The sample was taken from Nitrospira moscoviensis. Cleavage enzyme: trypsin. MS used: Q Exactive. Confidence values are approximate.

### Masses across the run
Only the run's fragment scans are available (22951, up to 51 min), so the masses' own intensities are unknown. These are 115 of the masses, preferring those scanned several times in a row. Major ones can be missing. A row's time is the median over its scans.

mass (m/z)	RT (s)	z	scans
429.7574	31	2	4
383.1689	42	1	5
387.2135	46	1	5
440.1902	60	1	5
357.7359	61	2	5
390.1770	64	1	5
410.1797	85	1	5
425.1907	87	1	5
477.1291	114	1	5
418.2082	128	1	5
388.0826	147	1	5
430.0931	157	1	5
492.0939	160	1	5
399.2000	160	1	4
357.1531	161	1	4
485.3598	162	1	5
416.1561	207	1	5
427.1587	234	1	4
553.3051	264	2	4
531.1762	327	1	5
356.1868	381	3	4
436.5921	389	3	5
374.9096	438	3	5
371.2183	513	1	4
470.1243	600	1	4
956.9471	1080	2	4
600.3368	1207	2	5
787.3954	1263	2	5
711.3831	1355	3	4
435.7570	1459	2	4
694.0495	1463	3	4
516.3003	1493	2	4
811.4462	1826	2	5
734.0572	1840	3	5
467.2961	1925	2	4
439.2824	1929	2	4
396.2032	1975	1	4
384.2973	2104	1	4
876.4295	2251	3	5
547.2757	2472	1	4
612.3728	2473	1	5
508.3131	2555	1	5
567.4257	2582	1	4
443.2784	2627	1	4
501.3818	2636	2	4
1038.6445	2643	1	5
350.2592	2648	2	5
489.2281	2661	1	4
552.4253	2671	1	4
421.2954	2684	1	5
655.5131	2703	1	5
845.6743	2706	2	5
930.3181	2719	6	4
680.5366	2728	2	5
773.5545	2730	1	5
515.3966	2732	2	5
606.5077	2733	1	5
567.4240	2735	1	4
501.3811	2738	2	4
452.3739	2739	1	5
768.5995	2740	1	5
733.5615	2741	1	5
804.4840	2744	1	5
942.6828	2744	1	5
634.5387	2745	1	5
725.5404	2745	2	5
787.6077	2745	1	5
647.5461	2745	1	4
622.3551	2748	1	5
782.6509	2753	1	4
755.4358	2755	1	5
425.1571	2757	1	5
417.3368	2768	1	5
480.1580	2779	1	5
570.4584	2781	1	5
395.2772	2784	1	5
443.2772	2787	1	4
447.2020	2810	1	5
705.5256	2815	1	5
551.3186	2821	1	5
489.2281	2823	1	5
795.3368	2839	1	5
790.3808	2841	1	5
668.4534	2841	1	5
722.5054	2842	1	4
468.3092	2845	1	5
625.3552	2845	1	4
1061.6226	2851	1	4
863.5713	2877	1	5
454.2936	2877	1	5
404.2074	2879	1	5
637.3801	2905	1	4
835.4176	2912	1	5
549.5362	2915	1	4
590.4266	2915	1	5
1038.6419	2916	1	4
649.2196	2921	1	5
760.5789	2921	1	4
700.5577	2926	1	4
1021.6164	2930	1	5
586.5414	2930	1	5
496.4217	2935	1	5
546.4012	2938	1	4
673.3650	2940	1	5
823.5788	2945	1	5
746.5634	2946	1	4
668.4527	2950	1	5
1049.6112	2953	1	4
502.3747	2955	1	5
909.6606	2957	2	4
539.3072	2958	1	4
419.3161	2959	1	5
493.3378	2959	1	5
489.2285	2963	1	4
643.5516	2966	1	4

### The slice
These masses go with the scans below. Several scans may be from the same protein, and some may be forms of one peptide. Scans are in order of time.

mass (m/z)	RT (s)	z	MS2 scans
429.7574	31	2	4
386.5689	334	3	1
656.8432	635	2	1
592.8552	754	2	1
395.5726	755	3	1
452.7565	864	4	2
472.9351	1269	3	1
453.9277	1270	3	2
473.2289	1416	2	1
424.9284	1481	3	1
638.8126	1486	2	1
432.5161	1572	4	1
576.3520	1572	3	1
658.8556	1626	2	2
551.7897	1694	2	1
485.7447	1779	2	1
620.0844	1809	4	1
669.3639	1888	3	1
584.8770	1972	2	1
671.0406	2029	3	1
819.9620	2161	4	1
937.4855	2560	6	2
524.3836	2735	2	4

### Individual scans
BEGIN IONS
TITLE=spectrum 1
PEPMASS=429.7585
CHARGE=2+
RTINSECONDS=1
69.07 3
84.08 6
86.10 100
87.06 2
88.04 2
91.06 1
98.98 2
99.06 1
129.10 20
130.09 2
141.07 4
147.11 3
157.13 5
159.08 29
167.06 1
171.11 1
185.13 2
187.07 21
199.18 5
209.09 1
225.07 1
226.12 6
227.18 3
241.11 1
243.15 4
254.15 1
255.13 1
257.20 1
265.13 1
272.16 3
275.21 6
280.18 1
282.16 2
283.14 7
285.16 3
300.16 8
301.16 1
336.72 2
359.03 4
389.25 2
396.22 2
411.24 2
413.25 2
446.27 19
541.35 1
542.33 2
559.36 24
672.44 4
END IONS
Peptide: DAILGNKK
Conf.: 99%
Labelled peaks: {"86.10": "L/I immonium", "159.08": "a2", "559.36": "y5", "187.07": "b2", "129.10": "y1-H2O", "446.27": "y4", "300.16": "b3", "84.08": "K-NH3 immonium", "275.21": "y2", "199.18": "int(IL-CO)", "157.13": "int(AI-CO)", "243.15": "int(NK)", "672.44": "y6", "147.11": "y1", "285.16": "int(LGN)", "272.16": "a3", "227.18": "int(IL)", "413.25": "int(LGNK)", "88.04": "a1", "336.72": "y6²⁺", "130.09": "y1-NH3", "185.13": "int(AI)", "87.06": "N immonium", "542.33": "y5-NH3", "389.25": "y3", "171.11": "int(LG)", "257.20": "y2-H2O", "280.18": "y5²⁺"}

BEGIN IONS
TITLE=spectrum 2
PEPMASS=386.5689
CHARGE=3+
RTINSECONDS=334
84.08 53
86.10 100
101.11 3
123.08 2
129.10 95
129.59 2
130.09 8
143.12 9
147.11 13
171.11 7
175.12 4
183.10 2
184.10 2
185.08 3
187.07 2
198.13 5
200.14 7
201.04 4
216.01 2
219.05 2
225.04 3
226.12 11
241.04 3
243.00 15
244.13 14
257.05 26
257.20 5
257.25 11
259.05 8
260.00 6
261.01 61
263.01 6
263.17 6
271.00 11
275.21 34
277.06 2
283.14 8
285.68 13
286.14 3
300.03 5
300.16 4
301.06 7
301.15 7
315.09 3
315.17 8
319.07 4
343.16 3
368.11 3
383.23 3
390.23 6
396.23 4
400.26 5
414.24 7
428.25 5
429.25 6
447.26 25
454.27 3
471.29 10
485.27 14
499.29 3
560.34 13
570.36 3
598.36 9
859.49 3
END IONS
Peptide: VAKDAILGN[+0.9840]KK
Conf.: 99%
Labelled peaks: {"86.10": "L/I immonium", "129.10": "y1-H2O", "84.08": "K-NH3 immonium", "275.21": "y2", "447.26": "y4", "485.27": "b5", "560.34": "y5", "147.11": "y1", "143.12": "a2", "598.36": "b6", "130.09": "y1-NH3", "315.17": "int(AKD)", "301.15": "int(GN[+0.9840]K)", "171.11": "b2", "390.23": "y3", "429.25": "y4-H2O", "428.25": "int(KDAI)", "257.20": "y2-H2O", "300.16": "int(DAI)", "396.23": "b4-H2O", "859.49": "y8", "570.36": "a6", "101.11": "K immonium", "286.14": "int(LGN[+0.9840])", "129.59": "y2-NH3²⁺"}

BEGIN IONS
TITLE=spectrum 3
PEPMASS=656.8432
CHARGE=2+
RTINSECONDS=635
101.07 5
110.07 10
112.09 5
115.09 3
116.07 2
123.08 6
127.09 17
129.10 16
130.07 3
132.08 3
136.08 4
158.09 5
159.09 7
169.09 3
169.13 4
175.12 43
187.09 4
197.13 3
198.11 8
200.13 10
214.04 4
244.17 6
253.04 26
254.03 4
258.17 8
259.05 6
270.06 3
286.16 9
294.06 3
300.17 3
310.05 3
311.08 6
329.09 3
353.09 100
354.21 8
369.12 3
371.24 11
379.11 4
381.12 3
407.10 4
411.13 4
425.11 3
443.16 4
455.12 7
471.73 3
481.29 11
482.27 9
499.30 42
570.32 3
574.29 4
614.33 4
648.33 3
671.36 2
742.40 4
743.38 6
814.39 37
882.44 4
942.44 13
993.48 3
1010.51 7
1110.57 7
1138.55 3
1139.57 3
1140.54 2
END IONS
Peptide: VWQREDQPVR
Conf.: 99%
Labelled peaks: {"175.12": "y1", "499.30": "y4", "814.39": "b6", "942.44": "b7", "371.24": "y3", "481.29": "y4-H2O", "482.27": "y4-NH3", "286.16": "b2", "354.21": "y3-NH3", "159.09": "W immonium", "1010.51": "y8-NH3", "743.38": "y6", "112.09": "R-NH3 immonium", "158.09": "y1-NH3", "101.07": "Q immonium", "614.33": "y5", "882.44": "y7-NH3", "648.33": "precursor-NH3²⁺", "570.32": "b4", "471.73": "b7²⁺"}

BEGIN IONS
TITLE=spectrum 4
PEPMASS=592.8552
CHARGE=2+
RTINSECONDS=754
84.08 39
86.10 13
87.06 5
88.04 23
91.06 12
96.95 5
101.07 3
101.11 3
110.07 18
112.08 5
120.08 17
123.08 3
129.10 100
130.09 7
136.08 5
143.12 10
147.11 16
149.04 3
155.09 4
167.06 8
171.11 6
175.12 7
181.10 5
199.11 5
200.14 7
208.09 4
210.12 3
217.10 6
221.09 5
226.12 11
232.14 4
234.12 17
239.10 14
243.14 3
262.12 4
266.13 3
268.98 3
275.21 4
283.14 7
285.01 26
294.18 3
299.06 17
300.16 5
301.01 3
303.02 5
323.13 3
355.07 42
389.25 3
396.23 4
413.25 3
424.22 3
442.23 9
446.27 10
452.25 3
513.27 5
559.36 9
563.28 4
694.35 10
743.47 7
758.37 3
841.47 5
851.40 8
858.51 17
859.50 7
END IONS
Compared with scan 1, the neutral mass is about 326.19 Da heavier. Shared peaks include scan 1's y1, y2, y3, y4 and y5. Shifted by that mass: that scan's b2 to 513.27 (b5 here).
Peptide: [+27.9949]-VAKDAILGNKK
Conf.: 85%
Other possibilities: none of these, probability 15%
Labelled peaks: {"129.10": "y1-H2O", "84.08": "K-NH3 immonium", "88.04": "D immonium", "858.51": "y8", "147.11": "y1", "86.10": "L/I immonium", "446.27": "y4", "559.36": "y5", "442.23": "b4", "130.09": "y1-NH3", "743.47": "y7", "171.11": "a2", "87.06": "N immonium", "513.27": "b5", "199.11": "b2", "841.47": "y8-NH3", "181.10": "b2-H2O", "275.21": "y2", "389.25": "y3", "424.22": "b4-H2O", "101.11": "K immonium"}

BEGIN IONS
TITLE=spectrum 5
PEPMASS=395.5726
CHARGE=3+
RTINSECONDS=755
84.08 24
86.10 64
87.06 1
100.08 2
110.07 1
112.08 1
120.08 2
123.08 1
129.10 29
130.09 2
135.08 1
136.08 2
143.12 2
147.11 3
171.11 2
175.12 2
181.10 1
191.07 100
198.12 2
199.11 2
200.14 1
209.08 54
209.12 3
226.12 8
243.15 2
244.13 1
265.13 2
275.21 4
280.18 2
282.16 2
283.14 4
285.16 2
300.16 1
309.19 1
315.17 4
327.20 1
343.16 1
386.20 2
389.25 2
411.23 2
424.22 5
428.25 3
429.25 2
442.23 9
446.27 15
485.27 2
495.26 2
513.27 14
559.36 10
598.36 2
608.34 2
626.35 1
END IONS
The same neutral mass as scan 4, in a different charge state and at about the same time. The peaks in common include that scan's b2, b4, b5, y1, y2, y3, y4 and y5.
Peptide: [+27.9949]-VAKDAILGNKK
Conf.: 90%
Labelled peaks: {"86.10": "L/I immonium", "129.10": "y1-H2O", "84.08": "K-NH3 immonium", "446.27": "y4", "513.27": "b5", "559.36": "y5", "442.23": "b4", "424.22": "b4-H2O", "275.21": "y2", "315.17": "int(AKD)", "147.11": "y1", "428.25": "int(KDAI)", "495.26": "b5-H2O", "485.27": "a5", "598.36": "a6", "429.25": "y4-NH3", "100.08": "a1", "130.09": "y1-NH3", "389.25": "y3", "199.11": "b2", "386.20": "int(AKDA)", "280.18": "y5²⁺", "285.16": "int(LGN)", "171.11": "a2", "608.34": "b6-H2O", "626.35": "b6", "87.06": "N immonium", "327.20": "b3", "181.10": "b2-H2O", "309.19": "b3-H2O"}

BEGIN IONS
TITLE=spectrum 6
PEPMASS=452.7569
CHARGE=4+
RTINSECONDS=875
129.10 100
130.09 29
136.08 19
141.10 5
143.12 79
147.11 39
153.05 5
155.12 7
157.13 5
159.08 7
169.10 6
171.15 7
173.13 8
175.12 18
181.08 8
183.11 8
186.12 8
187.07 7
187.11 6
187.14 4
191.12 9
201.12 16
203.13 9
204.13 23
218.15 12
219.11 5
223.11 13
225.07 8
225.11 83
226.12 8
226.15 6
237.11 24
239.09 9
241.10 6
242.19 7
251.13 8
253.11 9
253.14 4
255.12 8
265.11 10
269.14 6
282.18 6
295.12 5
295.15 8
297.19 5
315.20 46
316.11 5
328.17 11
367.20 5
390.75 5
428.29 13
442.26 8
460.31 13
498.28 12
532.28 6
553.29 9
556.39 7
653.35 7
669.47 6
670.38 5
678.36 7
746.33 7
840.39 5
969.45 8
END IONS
Peptide: [+57.0215]-IGRNPQTGEEIKIPAK
Conf.: 40%
Other possibilities: none of these, probability 60%
Labelled peaks: {"129.10": "y1-H2O", "143.12": "a1", "315.20": "y3", "147.11": "y1", "130.09": "y1-NH3", "201.12": "y2-NH3", "428.29": "y4", "218.15": "y2", "498.28": "b4", "328.17": "int(GRN)", "556.39": "y5", "282.18": "int(IPA)", "669.47": "y6", "297.19": "y3-H2O", "316.11": "int(GEE)", "390.75": "y7-H2O²⁺"}

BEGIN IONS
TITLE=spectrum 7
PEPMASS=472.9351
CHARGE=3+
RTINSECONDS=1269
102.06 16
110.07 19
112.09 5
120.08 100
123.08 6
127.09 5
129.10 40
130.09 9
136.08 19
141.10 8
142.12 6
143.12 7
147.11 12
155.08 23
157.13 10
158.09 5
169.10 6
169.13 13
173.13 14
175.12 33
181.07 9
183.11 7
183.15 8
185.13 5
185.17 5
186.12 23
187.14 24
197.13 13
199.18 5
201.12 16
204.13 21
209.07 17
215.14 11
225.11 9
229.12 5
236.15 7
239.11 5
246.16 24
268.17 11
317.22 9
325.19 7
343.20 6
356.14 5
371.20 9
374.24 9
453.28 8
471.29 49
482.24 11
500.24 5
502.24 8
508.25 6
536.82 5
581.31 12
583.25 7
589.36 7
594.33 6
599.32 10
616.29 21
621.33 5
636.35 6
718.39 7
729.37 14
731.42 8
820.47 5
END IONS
Peptide: [+57.0215]-EAKNVFTVPGIGK
Conf.: 55%
Other possibilities: EAK[+57.0215]NVFTVPGIGK, probability 15%; none of these, probability 30%
Labelled peaks (top candidate): {"120.08": "F immonium", "471.29": "y5", "129.10": "y1-H2O", "186.12": "y2-H2O", "204.13": "y2", "102.06": "E immonium", "147.11": "y1", "581.31": "b5-H2O", "482.24": "b4-H2O", "268.17": "int(PGI)", "599.32": "b5", "317.22": "y3", "130.09": "y1-NH3", "374.24": "y4", "236.15": "y5²⁺", "325.19": "int(PGIG)", "500.24": "b4"}

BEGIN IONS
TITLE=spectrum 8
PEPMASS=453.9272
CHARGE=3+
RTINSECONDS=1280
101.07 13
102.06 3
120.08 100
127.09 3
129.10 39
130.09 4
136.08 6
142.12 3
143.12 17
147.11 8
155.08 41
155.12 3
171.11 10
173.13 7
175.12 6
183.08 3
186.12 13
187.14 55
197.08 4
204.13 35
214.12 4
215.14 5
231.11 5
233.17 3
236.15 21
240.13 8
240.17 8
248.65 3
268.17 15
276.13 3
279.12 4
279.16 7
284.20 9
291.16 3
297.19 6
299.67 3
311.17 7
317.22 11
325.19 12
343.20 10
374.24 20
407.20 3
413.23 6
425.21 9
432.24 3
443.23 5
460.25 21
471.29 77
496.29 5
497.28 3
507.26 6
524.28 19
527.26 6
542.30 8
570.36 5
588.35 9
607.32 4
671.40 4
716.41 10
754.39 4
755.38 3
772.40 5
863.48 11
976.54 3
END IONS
Peptide: EAKNVFTVPGIGK
Conf.: 99%
Labelled peaks: {"120.08": "F immonium", "471.29": "y5", "155.08": "int(PG)", "129.10": "y1-H2O", "204.13": "y2", "236.15": "y5²⁺", "374.24": "y4", "524.28": "b5-H2O", "143.12": "int(GI-CO)", "268.17": "int(PGI)", "186.12": "y2-H2O", "325.19": "int(PGIG)", "317.22": "y3", "171.11": "int(GI)", "425.21": "b4-H2O", "542.30": "b5", "147.11": "y1", "311.17": "b3-H2O", "772.40": "b7-H2O", "443.23": "b4", "570.36": "y6", "130.09": "y1-NH3", "214.12": "int(NV)", "127.09": "int(PG-CO)", "183.08": "b2-H2O", "102.06": "a1"}

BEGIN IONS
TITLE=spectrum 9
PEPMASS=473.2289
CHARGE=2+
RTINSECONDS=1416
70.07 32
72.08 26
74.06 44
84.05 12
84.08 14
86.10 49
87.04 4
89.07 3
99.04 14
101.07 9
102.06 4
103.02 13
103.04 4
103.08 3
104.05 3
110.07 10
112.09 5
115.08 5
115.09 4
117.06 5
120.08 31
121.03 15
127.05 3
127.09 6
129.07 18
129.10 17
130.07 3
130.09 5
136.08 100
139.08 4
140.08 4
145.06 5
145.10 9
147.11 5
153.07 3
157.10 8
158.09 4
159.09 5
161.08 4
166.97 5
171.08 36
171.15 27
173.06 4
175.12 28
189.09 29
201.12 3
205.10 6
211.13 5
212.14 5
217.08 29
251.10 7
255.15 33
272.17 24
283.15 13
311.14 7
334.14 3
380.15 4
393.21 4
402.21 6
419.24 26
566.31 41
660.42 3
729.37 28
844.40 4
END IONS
Peptide: TDYFFPR
Conf.: 99%
Labelled peaks: {"136.08": "Y immonium", "74.06": "a1", "566.31": "y4", "255.15": "y2-NH3", "70.07": "P immonium", "120.08": "F immonium", "217.08": "b2", "189.09": "a2", "729.37": "y5", "175.12": "y1", "419.24": "y3", "272.17": "y2", "283.15": "int(YF-CO)", "311.14": "int(YF)", "402.21": "y3-NH3", "112.09": "R-NH3 immonium", "844.40": "y6", "158.09": "y1-NH3", "380.15": "b3"}

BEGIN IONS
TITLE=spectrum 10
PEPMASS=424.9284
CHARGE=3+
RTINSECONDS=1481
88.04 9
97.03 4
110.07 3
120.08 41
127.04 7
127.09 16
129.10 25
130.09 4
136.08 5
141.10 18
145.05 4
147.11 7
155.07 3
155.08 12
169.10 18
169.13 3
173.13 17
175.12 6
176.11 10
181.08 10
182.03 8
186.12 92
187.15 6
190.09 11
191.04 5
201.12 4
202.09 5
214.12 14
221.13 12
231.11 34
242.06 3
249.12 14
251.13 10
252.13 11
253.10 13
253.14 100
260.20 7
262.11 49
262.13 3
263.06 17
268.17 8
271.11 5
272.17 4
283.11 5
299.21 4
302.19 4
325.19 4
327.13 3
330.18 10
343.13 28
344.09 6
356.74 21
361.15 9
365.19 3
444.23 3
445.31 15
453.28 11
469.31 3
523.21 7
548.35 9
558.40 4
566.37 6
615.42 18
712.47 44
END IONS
Peptide: NVFTVPGIGKLK
Conf.: 99%
Labelled peaks: {"186.12": "a2", "712.47": "y7", "120.08": "F immonium", "129.10": "y1-H2O", "356.74": "y7²⁺", "615.42": "y6", "445.31": "y4", "214.12": "b2", "453.28": "int(PGIGK)", "268.17": "int(PGI)", "147.11": "y1", "260.20": "y2", "566.37": "int(PGIGKL)", "130.09": "y1-NH3", "558.40": "y5", "325.19": "int(PGIG)", "299.21": "int(IGK)", "444.23": "b4-H2O"}

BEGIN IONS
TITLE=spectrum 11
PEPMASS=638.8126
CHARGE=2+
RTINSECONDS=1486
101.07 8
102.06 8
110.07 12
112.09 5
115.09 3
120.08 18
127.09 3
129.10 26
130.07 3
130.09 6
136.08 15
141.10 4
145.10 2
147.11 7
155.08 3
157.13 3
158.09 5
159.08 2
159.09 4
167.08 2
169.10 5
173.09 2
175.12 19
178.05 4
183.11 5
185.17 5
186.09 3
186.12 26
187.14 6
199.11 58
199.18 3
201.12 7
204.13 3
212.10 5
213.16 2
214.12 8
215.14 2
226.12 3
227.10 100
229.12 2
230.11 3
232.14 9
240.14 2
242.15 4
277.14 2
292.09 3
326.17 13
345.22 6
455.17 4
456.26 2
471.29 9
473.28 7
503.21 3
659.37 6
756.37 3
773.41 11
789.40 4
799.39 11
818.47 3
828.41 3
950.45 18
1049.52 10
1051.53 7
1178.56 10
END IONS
Peptide: KETM[+15.9949]PAPSGSGAK
Conf.: 60%
Other possibilities: none of these, probability 40%
Labelled peaks: {"129.10": "y1-H2O", "102.06": "E immonium", "201.12": "y2-NH3", "147.11": "y1", "130.09": "y1-NH3", "240.14": "b2-H2O"}

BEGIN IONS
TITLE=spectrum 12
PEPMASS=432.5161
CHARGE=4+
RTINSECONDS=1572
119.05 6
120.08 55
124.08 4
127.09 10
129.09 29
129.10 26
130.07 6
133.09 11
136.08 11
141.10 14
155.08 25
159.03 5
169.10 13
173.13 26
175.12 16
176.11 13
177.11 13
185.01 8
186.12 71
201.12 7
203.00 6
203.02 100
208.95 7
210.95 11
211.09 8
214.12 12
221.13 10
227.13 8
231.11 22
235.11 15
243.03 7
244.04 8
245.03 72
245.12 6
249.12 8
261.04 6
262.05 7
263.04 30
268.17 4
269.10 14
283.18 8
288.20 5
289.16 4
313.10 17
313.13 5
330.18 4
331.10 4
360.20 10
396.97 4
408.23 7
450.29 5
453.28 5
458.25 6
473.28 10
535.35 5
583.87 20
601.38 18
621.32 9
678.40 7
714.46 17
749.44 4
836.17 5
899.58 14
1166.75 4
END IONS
Against scan 10, the neutral mass is about 454.27 Da heavier. Shared peaks include scan 10's b2. Moved by the same mass, divided by the ion's charge: scan 10's y1 to 601.38 (y5 here), y2 to 714.46 (y6 here), y4 to 899.58 (y8 here), y7 to 1166.75 (y11 here), y7²⁺ to 583.87 (y11²⁺ here).
Peptide: NVFTVPGIGKLKLANR
Conf.: 99%
Labelled peaks: {"186.12": "a2", "120.08": "F immonium", "583.87": "y11²⁺", "601.38": "y5", "714.46": "y6", "175.12": "y1", "899.58": "y8", "214.12": "b2", "473.28": "y4", "360.20": "y3", "535.35": "y10²⁺", "450.29": "y8²⁺", "453.28": "int(PGIGK)", "268.17": "int(PGI)", "1166.75": "y11", "289.16": "y2"}

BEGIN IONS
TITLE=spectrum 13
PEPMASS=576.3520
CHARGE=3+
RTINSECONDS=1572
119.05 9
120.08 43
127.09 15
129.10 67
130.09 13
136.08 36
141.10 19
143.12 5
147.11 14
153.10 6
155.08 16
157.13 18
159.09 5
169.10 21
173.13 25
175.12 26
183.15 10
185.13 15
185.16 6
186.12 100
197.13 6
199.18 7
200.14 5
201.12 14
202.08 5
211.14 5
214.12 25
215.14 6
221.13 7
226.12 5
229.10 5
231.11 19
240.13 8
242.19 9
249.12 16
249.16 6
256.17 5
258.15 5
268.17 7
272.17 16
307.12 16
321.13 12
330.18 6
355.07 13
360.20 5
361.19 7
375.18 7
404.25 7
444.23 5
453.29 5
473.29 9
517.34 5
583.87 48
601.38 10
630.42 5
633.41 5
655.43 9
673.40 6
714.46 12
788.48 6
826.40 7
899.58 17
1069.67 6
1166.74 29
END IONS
The same neutral mass as scan 12, at another charge and at about the same time. The peaks in common include scan 12's y1, y3, y4, y5, y6, y8, y11 and y11²⁺.
Peptide: NVFTVPGIGKLKLANR
Conf.: 99%
Labelled peaks: {"186.12": "a2", "583.87": "y11²⁺", "120.08": "F immonium", "1166.74": "y11", "175.12": "y1", "214.12": "b2", "899.58": "y8", "714.46": "y6", "601.38": "y5", "473.29": "y4", "361.19": "b3", "268.17": "int(PGI)", "1069.67": "y10", "453.29": "int(PGIGK)", "633.41": "y12²⁺", "444.23": "b4-H2O", "360.20": "y3"}

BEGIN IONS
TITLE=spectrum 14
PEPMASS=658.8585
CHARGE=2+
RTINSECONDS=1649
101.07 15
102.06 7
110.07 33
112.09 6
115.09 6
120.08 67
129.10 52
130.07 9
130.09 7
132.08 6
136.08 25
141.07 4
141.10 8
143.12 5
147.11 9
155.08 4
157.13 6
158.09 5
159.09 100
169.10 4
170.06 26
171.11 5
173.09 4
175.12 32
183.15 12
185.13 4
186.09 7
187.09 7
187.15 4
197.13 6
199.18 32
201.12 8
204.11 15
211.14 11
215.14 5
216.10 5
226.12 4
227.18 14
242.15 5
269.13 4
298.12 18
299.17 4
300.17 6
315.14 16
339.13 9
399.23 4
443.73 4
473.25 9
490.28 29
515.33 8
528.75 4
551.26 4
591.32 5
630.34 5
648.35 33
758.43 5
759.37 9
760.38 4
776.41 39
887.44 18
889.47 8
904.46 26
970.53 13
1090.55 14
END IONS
Peptide: LLWQQGTPAFR
Conf.: 99%
Labelled peaks: {"159.09": "W immonium", "120.08": "F immonium", "776.41": "y7", "648.35": "y6", "199.18": "a2", "175.12": "y1", "490.28": "y4", "904.46": "y8", "887.44": "y8-NH3", "315.14": "int(WQ)", "101.07": "Q immonium", "1090.55": "y9", "227.18": "b2", "473.25": "y4-NH3", "141.10": "int(PA-CO)", "186.09": "int(QG)", "112.09": "R-NH3 immonium", "300.17": "int(LW)", "158.09": "y1-NH3", "591.32": "y5", "169.10": "int(PA)", "443.73": "y8-H2O²⁺"}

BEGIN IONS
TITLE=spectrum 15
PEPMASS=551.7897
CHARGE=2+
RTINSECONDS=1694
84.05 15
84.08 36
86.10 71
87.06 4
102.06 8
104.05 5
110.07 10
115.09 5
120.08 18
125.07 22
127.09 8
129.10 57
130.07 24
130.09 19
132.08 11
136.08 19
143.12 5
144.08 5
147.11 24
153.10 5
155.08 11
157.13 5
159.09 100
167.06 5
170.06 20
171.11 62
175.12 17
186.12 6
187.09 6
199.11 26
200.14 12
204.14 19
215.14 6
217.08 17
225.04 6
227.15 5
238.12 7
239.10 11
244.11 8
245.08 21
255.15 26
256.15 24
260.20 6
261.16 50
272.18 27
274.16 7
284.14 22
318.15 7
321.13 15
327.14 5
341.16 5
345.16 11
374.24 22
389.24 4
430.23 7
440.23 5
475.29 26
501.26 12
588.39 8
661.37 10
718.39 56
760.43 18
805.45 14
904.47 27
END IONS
Peptide: TPWGWTIGGK
Conf.: 99%
Labelled peaks: {"159.09": "W immonium", "86.10": "L/I immonium", "171.11": "a2", "129.10": "y1-H2O", "718.39": "y7", "261.16": "y3", "84.08": "K-NH3 immonium", "904.47": "y8", "199.11": "b2", "475.29": "y5", "256.15": "int(PW-CO)", "147.11": "y1", "374.24": "y4", "284.14": "int(PW)", "130.09": "y1-NH3", "204.14": "y2", "501.26": "y9²⁺", "345.16": "int(GWT)", "661.37": "y6", "244.11": "int(WG)", "215.14": "int(TI)", "186.12": "y2-H2O", "327.14": "int(GWT-H2O)", "341.16": "int(PWG)"}

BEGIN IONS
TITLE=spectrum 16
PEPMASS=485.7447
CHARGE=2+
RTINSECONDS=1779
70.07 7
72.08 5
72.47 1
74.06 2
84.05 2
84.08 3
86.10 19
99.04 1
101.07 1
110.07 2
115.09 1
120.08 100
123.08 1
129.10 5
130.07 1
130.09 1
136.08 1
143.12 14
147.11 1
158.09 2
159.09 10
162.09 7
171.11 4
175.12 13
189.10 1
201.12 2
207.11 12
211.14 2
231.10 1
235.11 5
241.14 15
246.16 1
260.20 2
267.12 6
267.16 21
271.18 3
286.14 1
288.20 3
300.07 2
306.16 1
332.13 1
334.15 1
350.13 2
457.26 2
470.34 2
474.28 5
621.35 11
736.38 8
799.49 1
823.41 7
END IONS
Peptide: FSDFWLR
Conf.: 99%
Labelled peaks: {"120.08": "F immonium", "86.10": "L/I immonium", "175.12": "y1", "207.11": "a2", "621.35": "y4", "159.09": "W immonium", "736.38": "y5", "823.41": "y6", "235.11": "b2", "474.28": "y3", "271.18": "y2-NH3", "288.20": "y2", "350.13": "b3", "158.09": "y1-NH3", "457.26": "y3-NH3", "332.13": "b3-H2O", "334.15": "int(FW)", "306.16": "int(FW-CO)"}

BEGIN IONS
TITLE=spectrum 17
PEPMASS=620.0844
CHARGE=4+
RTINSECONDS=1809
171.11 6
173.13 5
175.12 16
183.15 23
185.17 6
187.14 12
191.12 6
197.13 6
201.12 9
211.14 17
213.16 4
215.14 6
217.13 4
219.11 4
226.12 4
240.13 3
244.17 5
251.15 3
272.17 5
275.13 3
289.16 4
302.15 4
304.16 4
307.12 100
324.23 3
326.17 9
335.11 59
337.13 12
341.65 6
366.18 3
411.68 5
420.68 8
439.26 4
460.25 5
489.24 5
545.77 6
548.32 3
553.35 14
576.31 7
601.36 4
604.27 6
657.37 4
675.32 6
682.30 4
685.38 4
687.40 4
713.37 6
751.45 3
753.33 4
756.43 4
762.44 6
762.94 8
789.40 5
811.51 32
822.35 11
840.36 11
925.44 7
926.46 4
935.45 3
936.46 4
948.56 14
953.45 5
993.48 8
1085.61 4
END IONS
Peptide: DGHRTDASLPIDLHHPLEALLR as its M+1 isotope
Conf.: 90%
Labelled peaks: {"811.51": "y7", "175.12": "y1", "948.56": "y8", "822.35": "b8-H2O", "840.36": "b8", "326.17": "int(PID)", "762.94": "y13²⁺ isotope", "420.68": "b8²⁺", "576.31": "int(PIDLH)", "341.65": "b6²⁺", "762.44": "y13²⁺", "713.37": "int(PIDLHH)", "411.68": "b8-H2O²⁺", "953.45": "b9", "601.36": "y5", "682.30": "b6", "753.33": "b7", "657.37": "y11²⁺", "439.26": "int(LPID)", "324.23": "int(LPI)", "366.18": "int(DLH)"}

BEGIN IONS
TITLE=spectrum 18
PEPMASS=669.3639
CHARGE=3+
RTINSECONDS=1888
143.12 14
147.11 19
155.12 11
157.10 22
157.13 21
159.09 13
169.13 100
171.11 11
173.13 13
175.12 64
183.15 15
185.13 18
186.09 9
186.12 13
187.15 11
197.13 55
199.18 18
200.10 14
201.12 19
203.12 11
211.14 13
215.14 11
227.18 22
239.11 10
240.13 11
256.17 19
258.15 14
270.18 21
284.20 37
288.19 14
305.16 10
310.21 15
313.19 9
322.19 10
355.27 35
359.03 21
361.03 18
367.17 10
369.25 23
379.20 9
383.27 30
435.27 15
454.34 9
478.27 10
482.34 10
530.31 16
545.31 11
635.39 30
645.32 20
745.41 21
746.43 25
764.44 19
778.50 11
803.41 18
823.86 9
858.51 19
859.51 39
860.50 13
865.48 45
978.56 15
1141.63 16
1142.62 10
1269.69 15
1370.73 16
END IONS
Peptide: GVLAGTHTQYLTESLLFR
Conf.: 99%
Labelled peaks: {"175.12": "y1", "865.48": "y7", "284.20": "int(VLA)", "635.39": "y5", "746.43": "y6-H2O", "157.10": "b2", "270.18": "b3", "764.44": "y6", "1141.63": "y9", "1370.73": "y11", "978.56": "y8", "435.27": "y3", "1269.69": "y10", "322.19": "y2", "305.16": "y2-NH3", "367.17": "int(HTQ)"}

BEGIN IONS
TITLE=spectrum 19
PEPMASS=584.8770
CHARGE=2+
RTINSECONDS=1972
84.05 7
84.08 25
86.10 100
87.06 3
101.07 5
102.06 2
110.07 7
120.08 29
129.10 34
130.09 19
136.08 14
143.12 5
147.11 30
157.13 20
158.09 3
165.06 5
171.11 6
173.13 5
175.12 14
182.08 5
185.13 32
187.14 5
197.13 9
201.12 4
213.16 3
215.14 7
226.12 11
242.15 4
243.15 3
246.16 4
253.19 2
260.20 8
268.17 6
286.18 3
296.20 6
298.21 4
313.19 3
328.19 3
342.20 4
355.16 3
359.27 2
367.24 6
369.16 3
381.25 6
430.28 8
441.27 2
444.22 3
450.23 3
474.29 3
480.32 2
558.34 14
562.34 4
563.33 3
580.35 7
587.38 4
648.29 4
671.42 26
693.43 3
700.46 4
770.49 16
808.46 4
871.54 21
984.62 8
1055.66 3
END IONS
Peptide: LALTVLQALAR
Conf.: 99%
Labelled peaks: {"86.10": "L/I immonium", "185.13": "b2", "671.42": "y6", "871.54": "y8", "157.13": "a2", "770.49": "y7", "175.12": "y1", "558.34": "y5", "197.13": "int(LT-H2O)", "984.62": "y9", "430.28": "y4", "84.05": "Q-NH3 immonium", "215.14": "int(LT)", "268.17": "int(ALT-H2O)", "381.25": "b4-H2O", "173.13": "int(TV-CO)", "101.07": "Q immonium", "187.14": "int(LT-CO)", "246.16": "y2", "201.12": "int(TV)", "242.15": "int(LQ)", "298.21": "b3", "286.18": "int(ALT)", "1055.66": "y10", "213.16": "int(VL)", "313.19": "int(LQA)", "158.09": "y1-NH3", "480.32": "b5-H2O"}

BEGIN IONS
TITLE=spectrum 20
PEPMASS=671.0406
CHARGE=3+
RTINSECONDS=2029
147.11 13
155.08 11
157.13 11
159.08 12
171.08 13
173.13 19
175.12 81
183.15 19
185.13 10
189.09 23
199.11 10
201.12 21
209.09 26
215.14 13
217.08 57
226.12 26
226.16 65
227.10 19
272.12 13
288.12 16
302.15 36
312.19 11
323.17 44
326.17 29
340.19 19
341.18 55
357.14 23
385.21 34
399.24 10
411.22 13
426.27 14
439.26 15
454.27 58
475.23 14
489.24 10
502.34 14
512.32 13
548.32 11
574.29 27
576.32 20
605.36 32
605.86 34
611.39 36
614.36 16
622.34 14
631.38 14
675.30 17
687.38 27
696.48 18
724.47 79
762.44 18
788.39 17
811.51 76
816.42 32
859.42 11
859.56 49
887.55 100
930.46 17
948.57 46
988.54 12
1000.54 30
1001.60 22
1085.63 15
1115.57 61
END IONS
Peptide: TDASLPIDLHHPLEALLR
Conf.: 90%
Labelled peaks: {"175.12": "y1", "811.51": "y7", "217.08": "b2", "948.57": "y8", "326.17": "int(PID)", "189.09": "a2", "357.14": "b4-H2O", "576.32": "int(PIDLH)", "340.19": "int(PLE)", "762.44": "y13²⁺", "288.12": "b3", "1085.63": "y9", "439.26": "int(LPID)", "411.22": "int(PLEA)"}

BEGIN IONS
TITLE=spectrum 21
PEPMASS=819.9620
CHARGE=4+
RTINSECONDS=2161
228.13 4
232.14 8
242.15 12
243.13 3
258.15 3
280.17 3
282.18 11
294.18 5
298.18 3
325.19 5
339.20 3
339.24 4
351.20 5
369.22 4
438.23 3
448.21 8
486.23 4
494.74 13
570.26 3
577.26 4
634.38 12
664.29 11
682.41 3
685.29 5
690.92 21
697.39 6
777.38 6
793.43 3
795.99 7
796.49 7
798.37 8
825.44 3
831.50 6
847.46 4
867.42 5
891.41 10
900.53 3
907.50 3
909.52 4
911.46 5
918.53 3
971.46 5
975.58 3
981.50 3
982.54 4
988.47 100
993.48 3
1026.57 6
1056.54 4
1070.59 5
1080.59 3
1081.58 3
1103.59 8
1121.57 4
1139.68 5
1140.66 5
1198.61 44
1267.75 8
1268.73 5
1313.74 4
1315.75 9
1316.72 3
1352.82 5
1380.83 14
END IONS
Peptide: LKDGTRIEILQLPLASSLQPIPNLSESEGR as its M+2 isotope
Conf.: 98%
Labelled peaks: {"988.47": "y9", "1198.61": "y11", "690.92": "b12²⁺", "1380.83": "b12", "494.74": "y9²⁺", "634.38": "b11²⁺", "242.15": "int(LQ)", "664.29": "y6", "282.18": "int(PLA)", "891.41": "y8", "1267.75": "b11", "232.14": "y2", "448.21": "y4", "796.49": "b14²⁺ isotope", "795.99": "b14²⁺", "777.38": "y7", "831.50": "b15²⁺", "1026.57": "b9", "1139.68": "b10", "971.46": "y9-NH3", "325.19": "int(IPN)", "486.23": "y9-NH3²⁺", "369.22": "int(PLAS)", "909.52": "b17-H2O²⁺", "228.13": "int(NL)", "577.26": "y5", "918.53": "b17²⁺", "339.20": "b3-H2O", "682.41": "b12-NH3²⁺", "243.13": "int(IE)", "258.15": "b5²⁺"}

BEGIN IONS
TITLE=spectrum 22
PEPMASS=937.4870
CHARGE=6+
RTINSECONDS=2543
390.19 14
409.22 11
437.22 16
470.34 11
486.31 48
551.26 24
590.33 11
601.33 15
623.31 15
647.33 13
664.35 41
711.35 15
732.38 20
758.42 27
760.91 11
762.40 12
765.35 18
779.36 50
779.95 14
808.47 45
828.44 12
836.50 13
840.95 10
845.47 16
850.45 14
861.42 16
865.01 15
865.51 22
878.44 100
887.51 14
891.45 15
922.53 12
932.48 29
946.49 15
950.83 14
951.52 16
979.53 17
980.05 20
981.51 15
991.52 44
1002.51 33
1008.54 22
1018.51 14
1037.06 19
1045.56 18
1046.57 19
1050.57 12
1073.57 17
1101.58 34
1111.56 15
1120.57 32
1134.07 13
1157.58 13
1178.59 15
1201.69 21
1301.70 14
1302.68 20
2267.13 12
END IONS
Peptide: none found

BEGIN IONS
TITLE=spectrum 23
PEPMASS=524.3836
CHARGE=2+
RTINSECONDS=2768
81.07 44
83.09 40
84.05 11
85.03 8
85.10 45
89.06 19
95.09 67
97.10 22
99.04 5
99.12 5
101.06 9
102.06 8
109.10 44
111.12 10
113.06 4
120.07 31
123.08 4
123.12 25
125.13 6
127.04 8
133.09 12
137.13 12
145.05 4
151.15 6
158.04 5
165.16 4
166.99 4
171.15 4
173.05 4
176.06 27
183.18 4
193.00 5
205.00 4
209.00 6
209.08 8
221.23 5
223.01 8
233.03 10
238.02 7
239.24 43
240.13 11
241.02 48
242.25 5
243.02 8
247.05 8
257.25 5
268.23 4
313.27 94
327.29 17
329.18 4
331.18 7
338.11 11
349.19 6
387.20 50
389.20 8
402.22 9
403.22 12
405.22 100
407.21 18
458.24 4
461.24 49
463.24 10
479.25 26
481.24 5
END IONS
Peptide: unidentified

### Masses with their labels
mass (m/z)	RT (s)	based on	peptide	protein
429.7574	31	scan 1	DAILGNKK	hupB
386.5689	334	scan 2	VAKDAILGN[+0.9840]KK	hupB
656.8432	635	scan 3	VWQREDQPVR	Putative Outer membrane lipoprotein Slp (A0A0K2G8S3)
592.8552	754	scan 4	[+27.9949]-VAKDAILGNKK	hupB
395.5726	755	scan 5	[+27.9949]-VAKDAILGNKK	hupB
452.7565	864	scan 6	[+57.0215]-IGRNPQTGEEIKIPAK (only a guess)	hupB, if the peptide is right
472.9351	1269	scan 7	[+57.0215]-EAKNVFTVPGIGK (uncertain)	hupB, if the peptide is right
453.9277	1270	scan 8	EAKNVFTVPGIGK	hupB
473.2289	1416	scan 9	TDYFFPR	Putative Quinol-cytochrome c reductase, cytochrome b subunit (A0A0K2G872)
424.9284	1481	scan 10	NVFTVPGIGKLK	hupB
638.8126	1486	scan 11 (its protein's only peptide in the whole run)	KETM[+15.9949]PAPSGSGAK (uncertain)	pnp, if the peptide is right (rests on one peptide)
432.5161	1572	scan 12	NVFTVPGIGKLKLANR	hupB
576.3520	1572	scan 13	NVFTVPGIGKLKLANR	hupB
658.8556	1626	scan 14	LLWQQGTPAFR	Ribonuclease BN (A0A0K2GBS7)
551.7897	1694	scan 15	TPWGWTIGGK	LPS-assembly protein LptD (A0A0K2GA99)
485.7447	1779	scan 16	FSDFWLR	LPS-assembly protein LptD (A0A0K2GA99)
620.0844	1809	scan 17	DGHRTDASLPIDLHHPLEALLR as its M+1 isotope	Ribonuclease BN (A0A0K2GBS7)
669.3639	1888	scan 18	GVLAGTHTQYLTESLLFR	LPS-assembly protein LptD (A0A0K2GA99)
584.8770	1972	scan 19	LALTVLQALAR	Ribonuclease BN (A0A0K2GBS7)
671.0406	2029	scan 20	TDASLPIDLHHPLEALLR	Ribonuclease BN (A0A0K2GBS7)
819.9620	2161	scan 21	LKDGTRIEILQLPLASSLQPIPNLSESEGR as its M+2 isotope	Putative Outer membrane lipoprotein Slp (A0A0K2G8S3)
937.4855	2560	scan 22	unknown	-
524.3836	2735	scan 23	unknown	-

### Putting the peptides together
- Scans 1, 2, 4, 5, 8, 10, 12 and 13: 5 peptides of Viral histone-like protein (hupB, A0A0K2GIF8). These scans cover residues 39-57 and 86-96 of its 96 residues. Scans 6 and 7 may belong here too.
- Scans 3 and 21: 2 peptides of Putative Outer membrane lipoprotein Slp (NITMOv2_0556, A0A0K2G8S3). These scans cover residues 64-93 and 144-153 of its 176 residues.
- Scans 14, 17, 19 and 20: 4 peptides of Ribonuclease BN (NITMOv2_1984, A0A0K2GBS7). These scans cover residues 305-315, 318-328 and 395-416 of its 447 residues.
- Scans 15, 16 and 18: 3 peptides of LPS-assembly protein LptD (NITMOv2_1443, A0A0K2GA99). These scans cover residues 300-317, 589-595 and 709-718 of its 813 residues.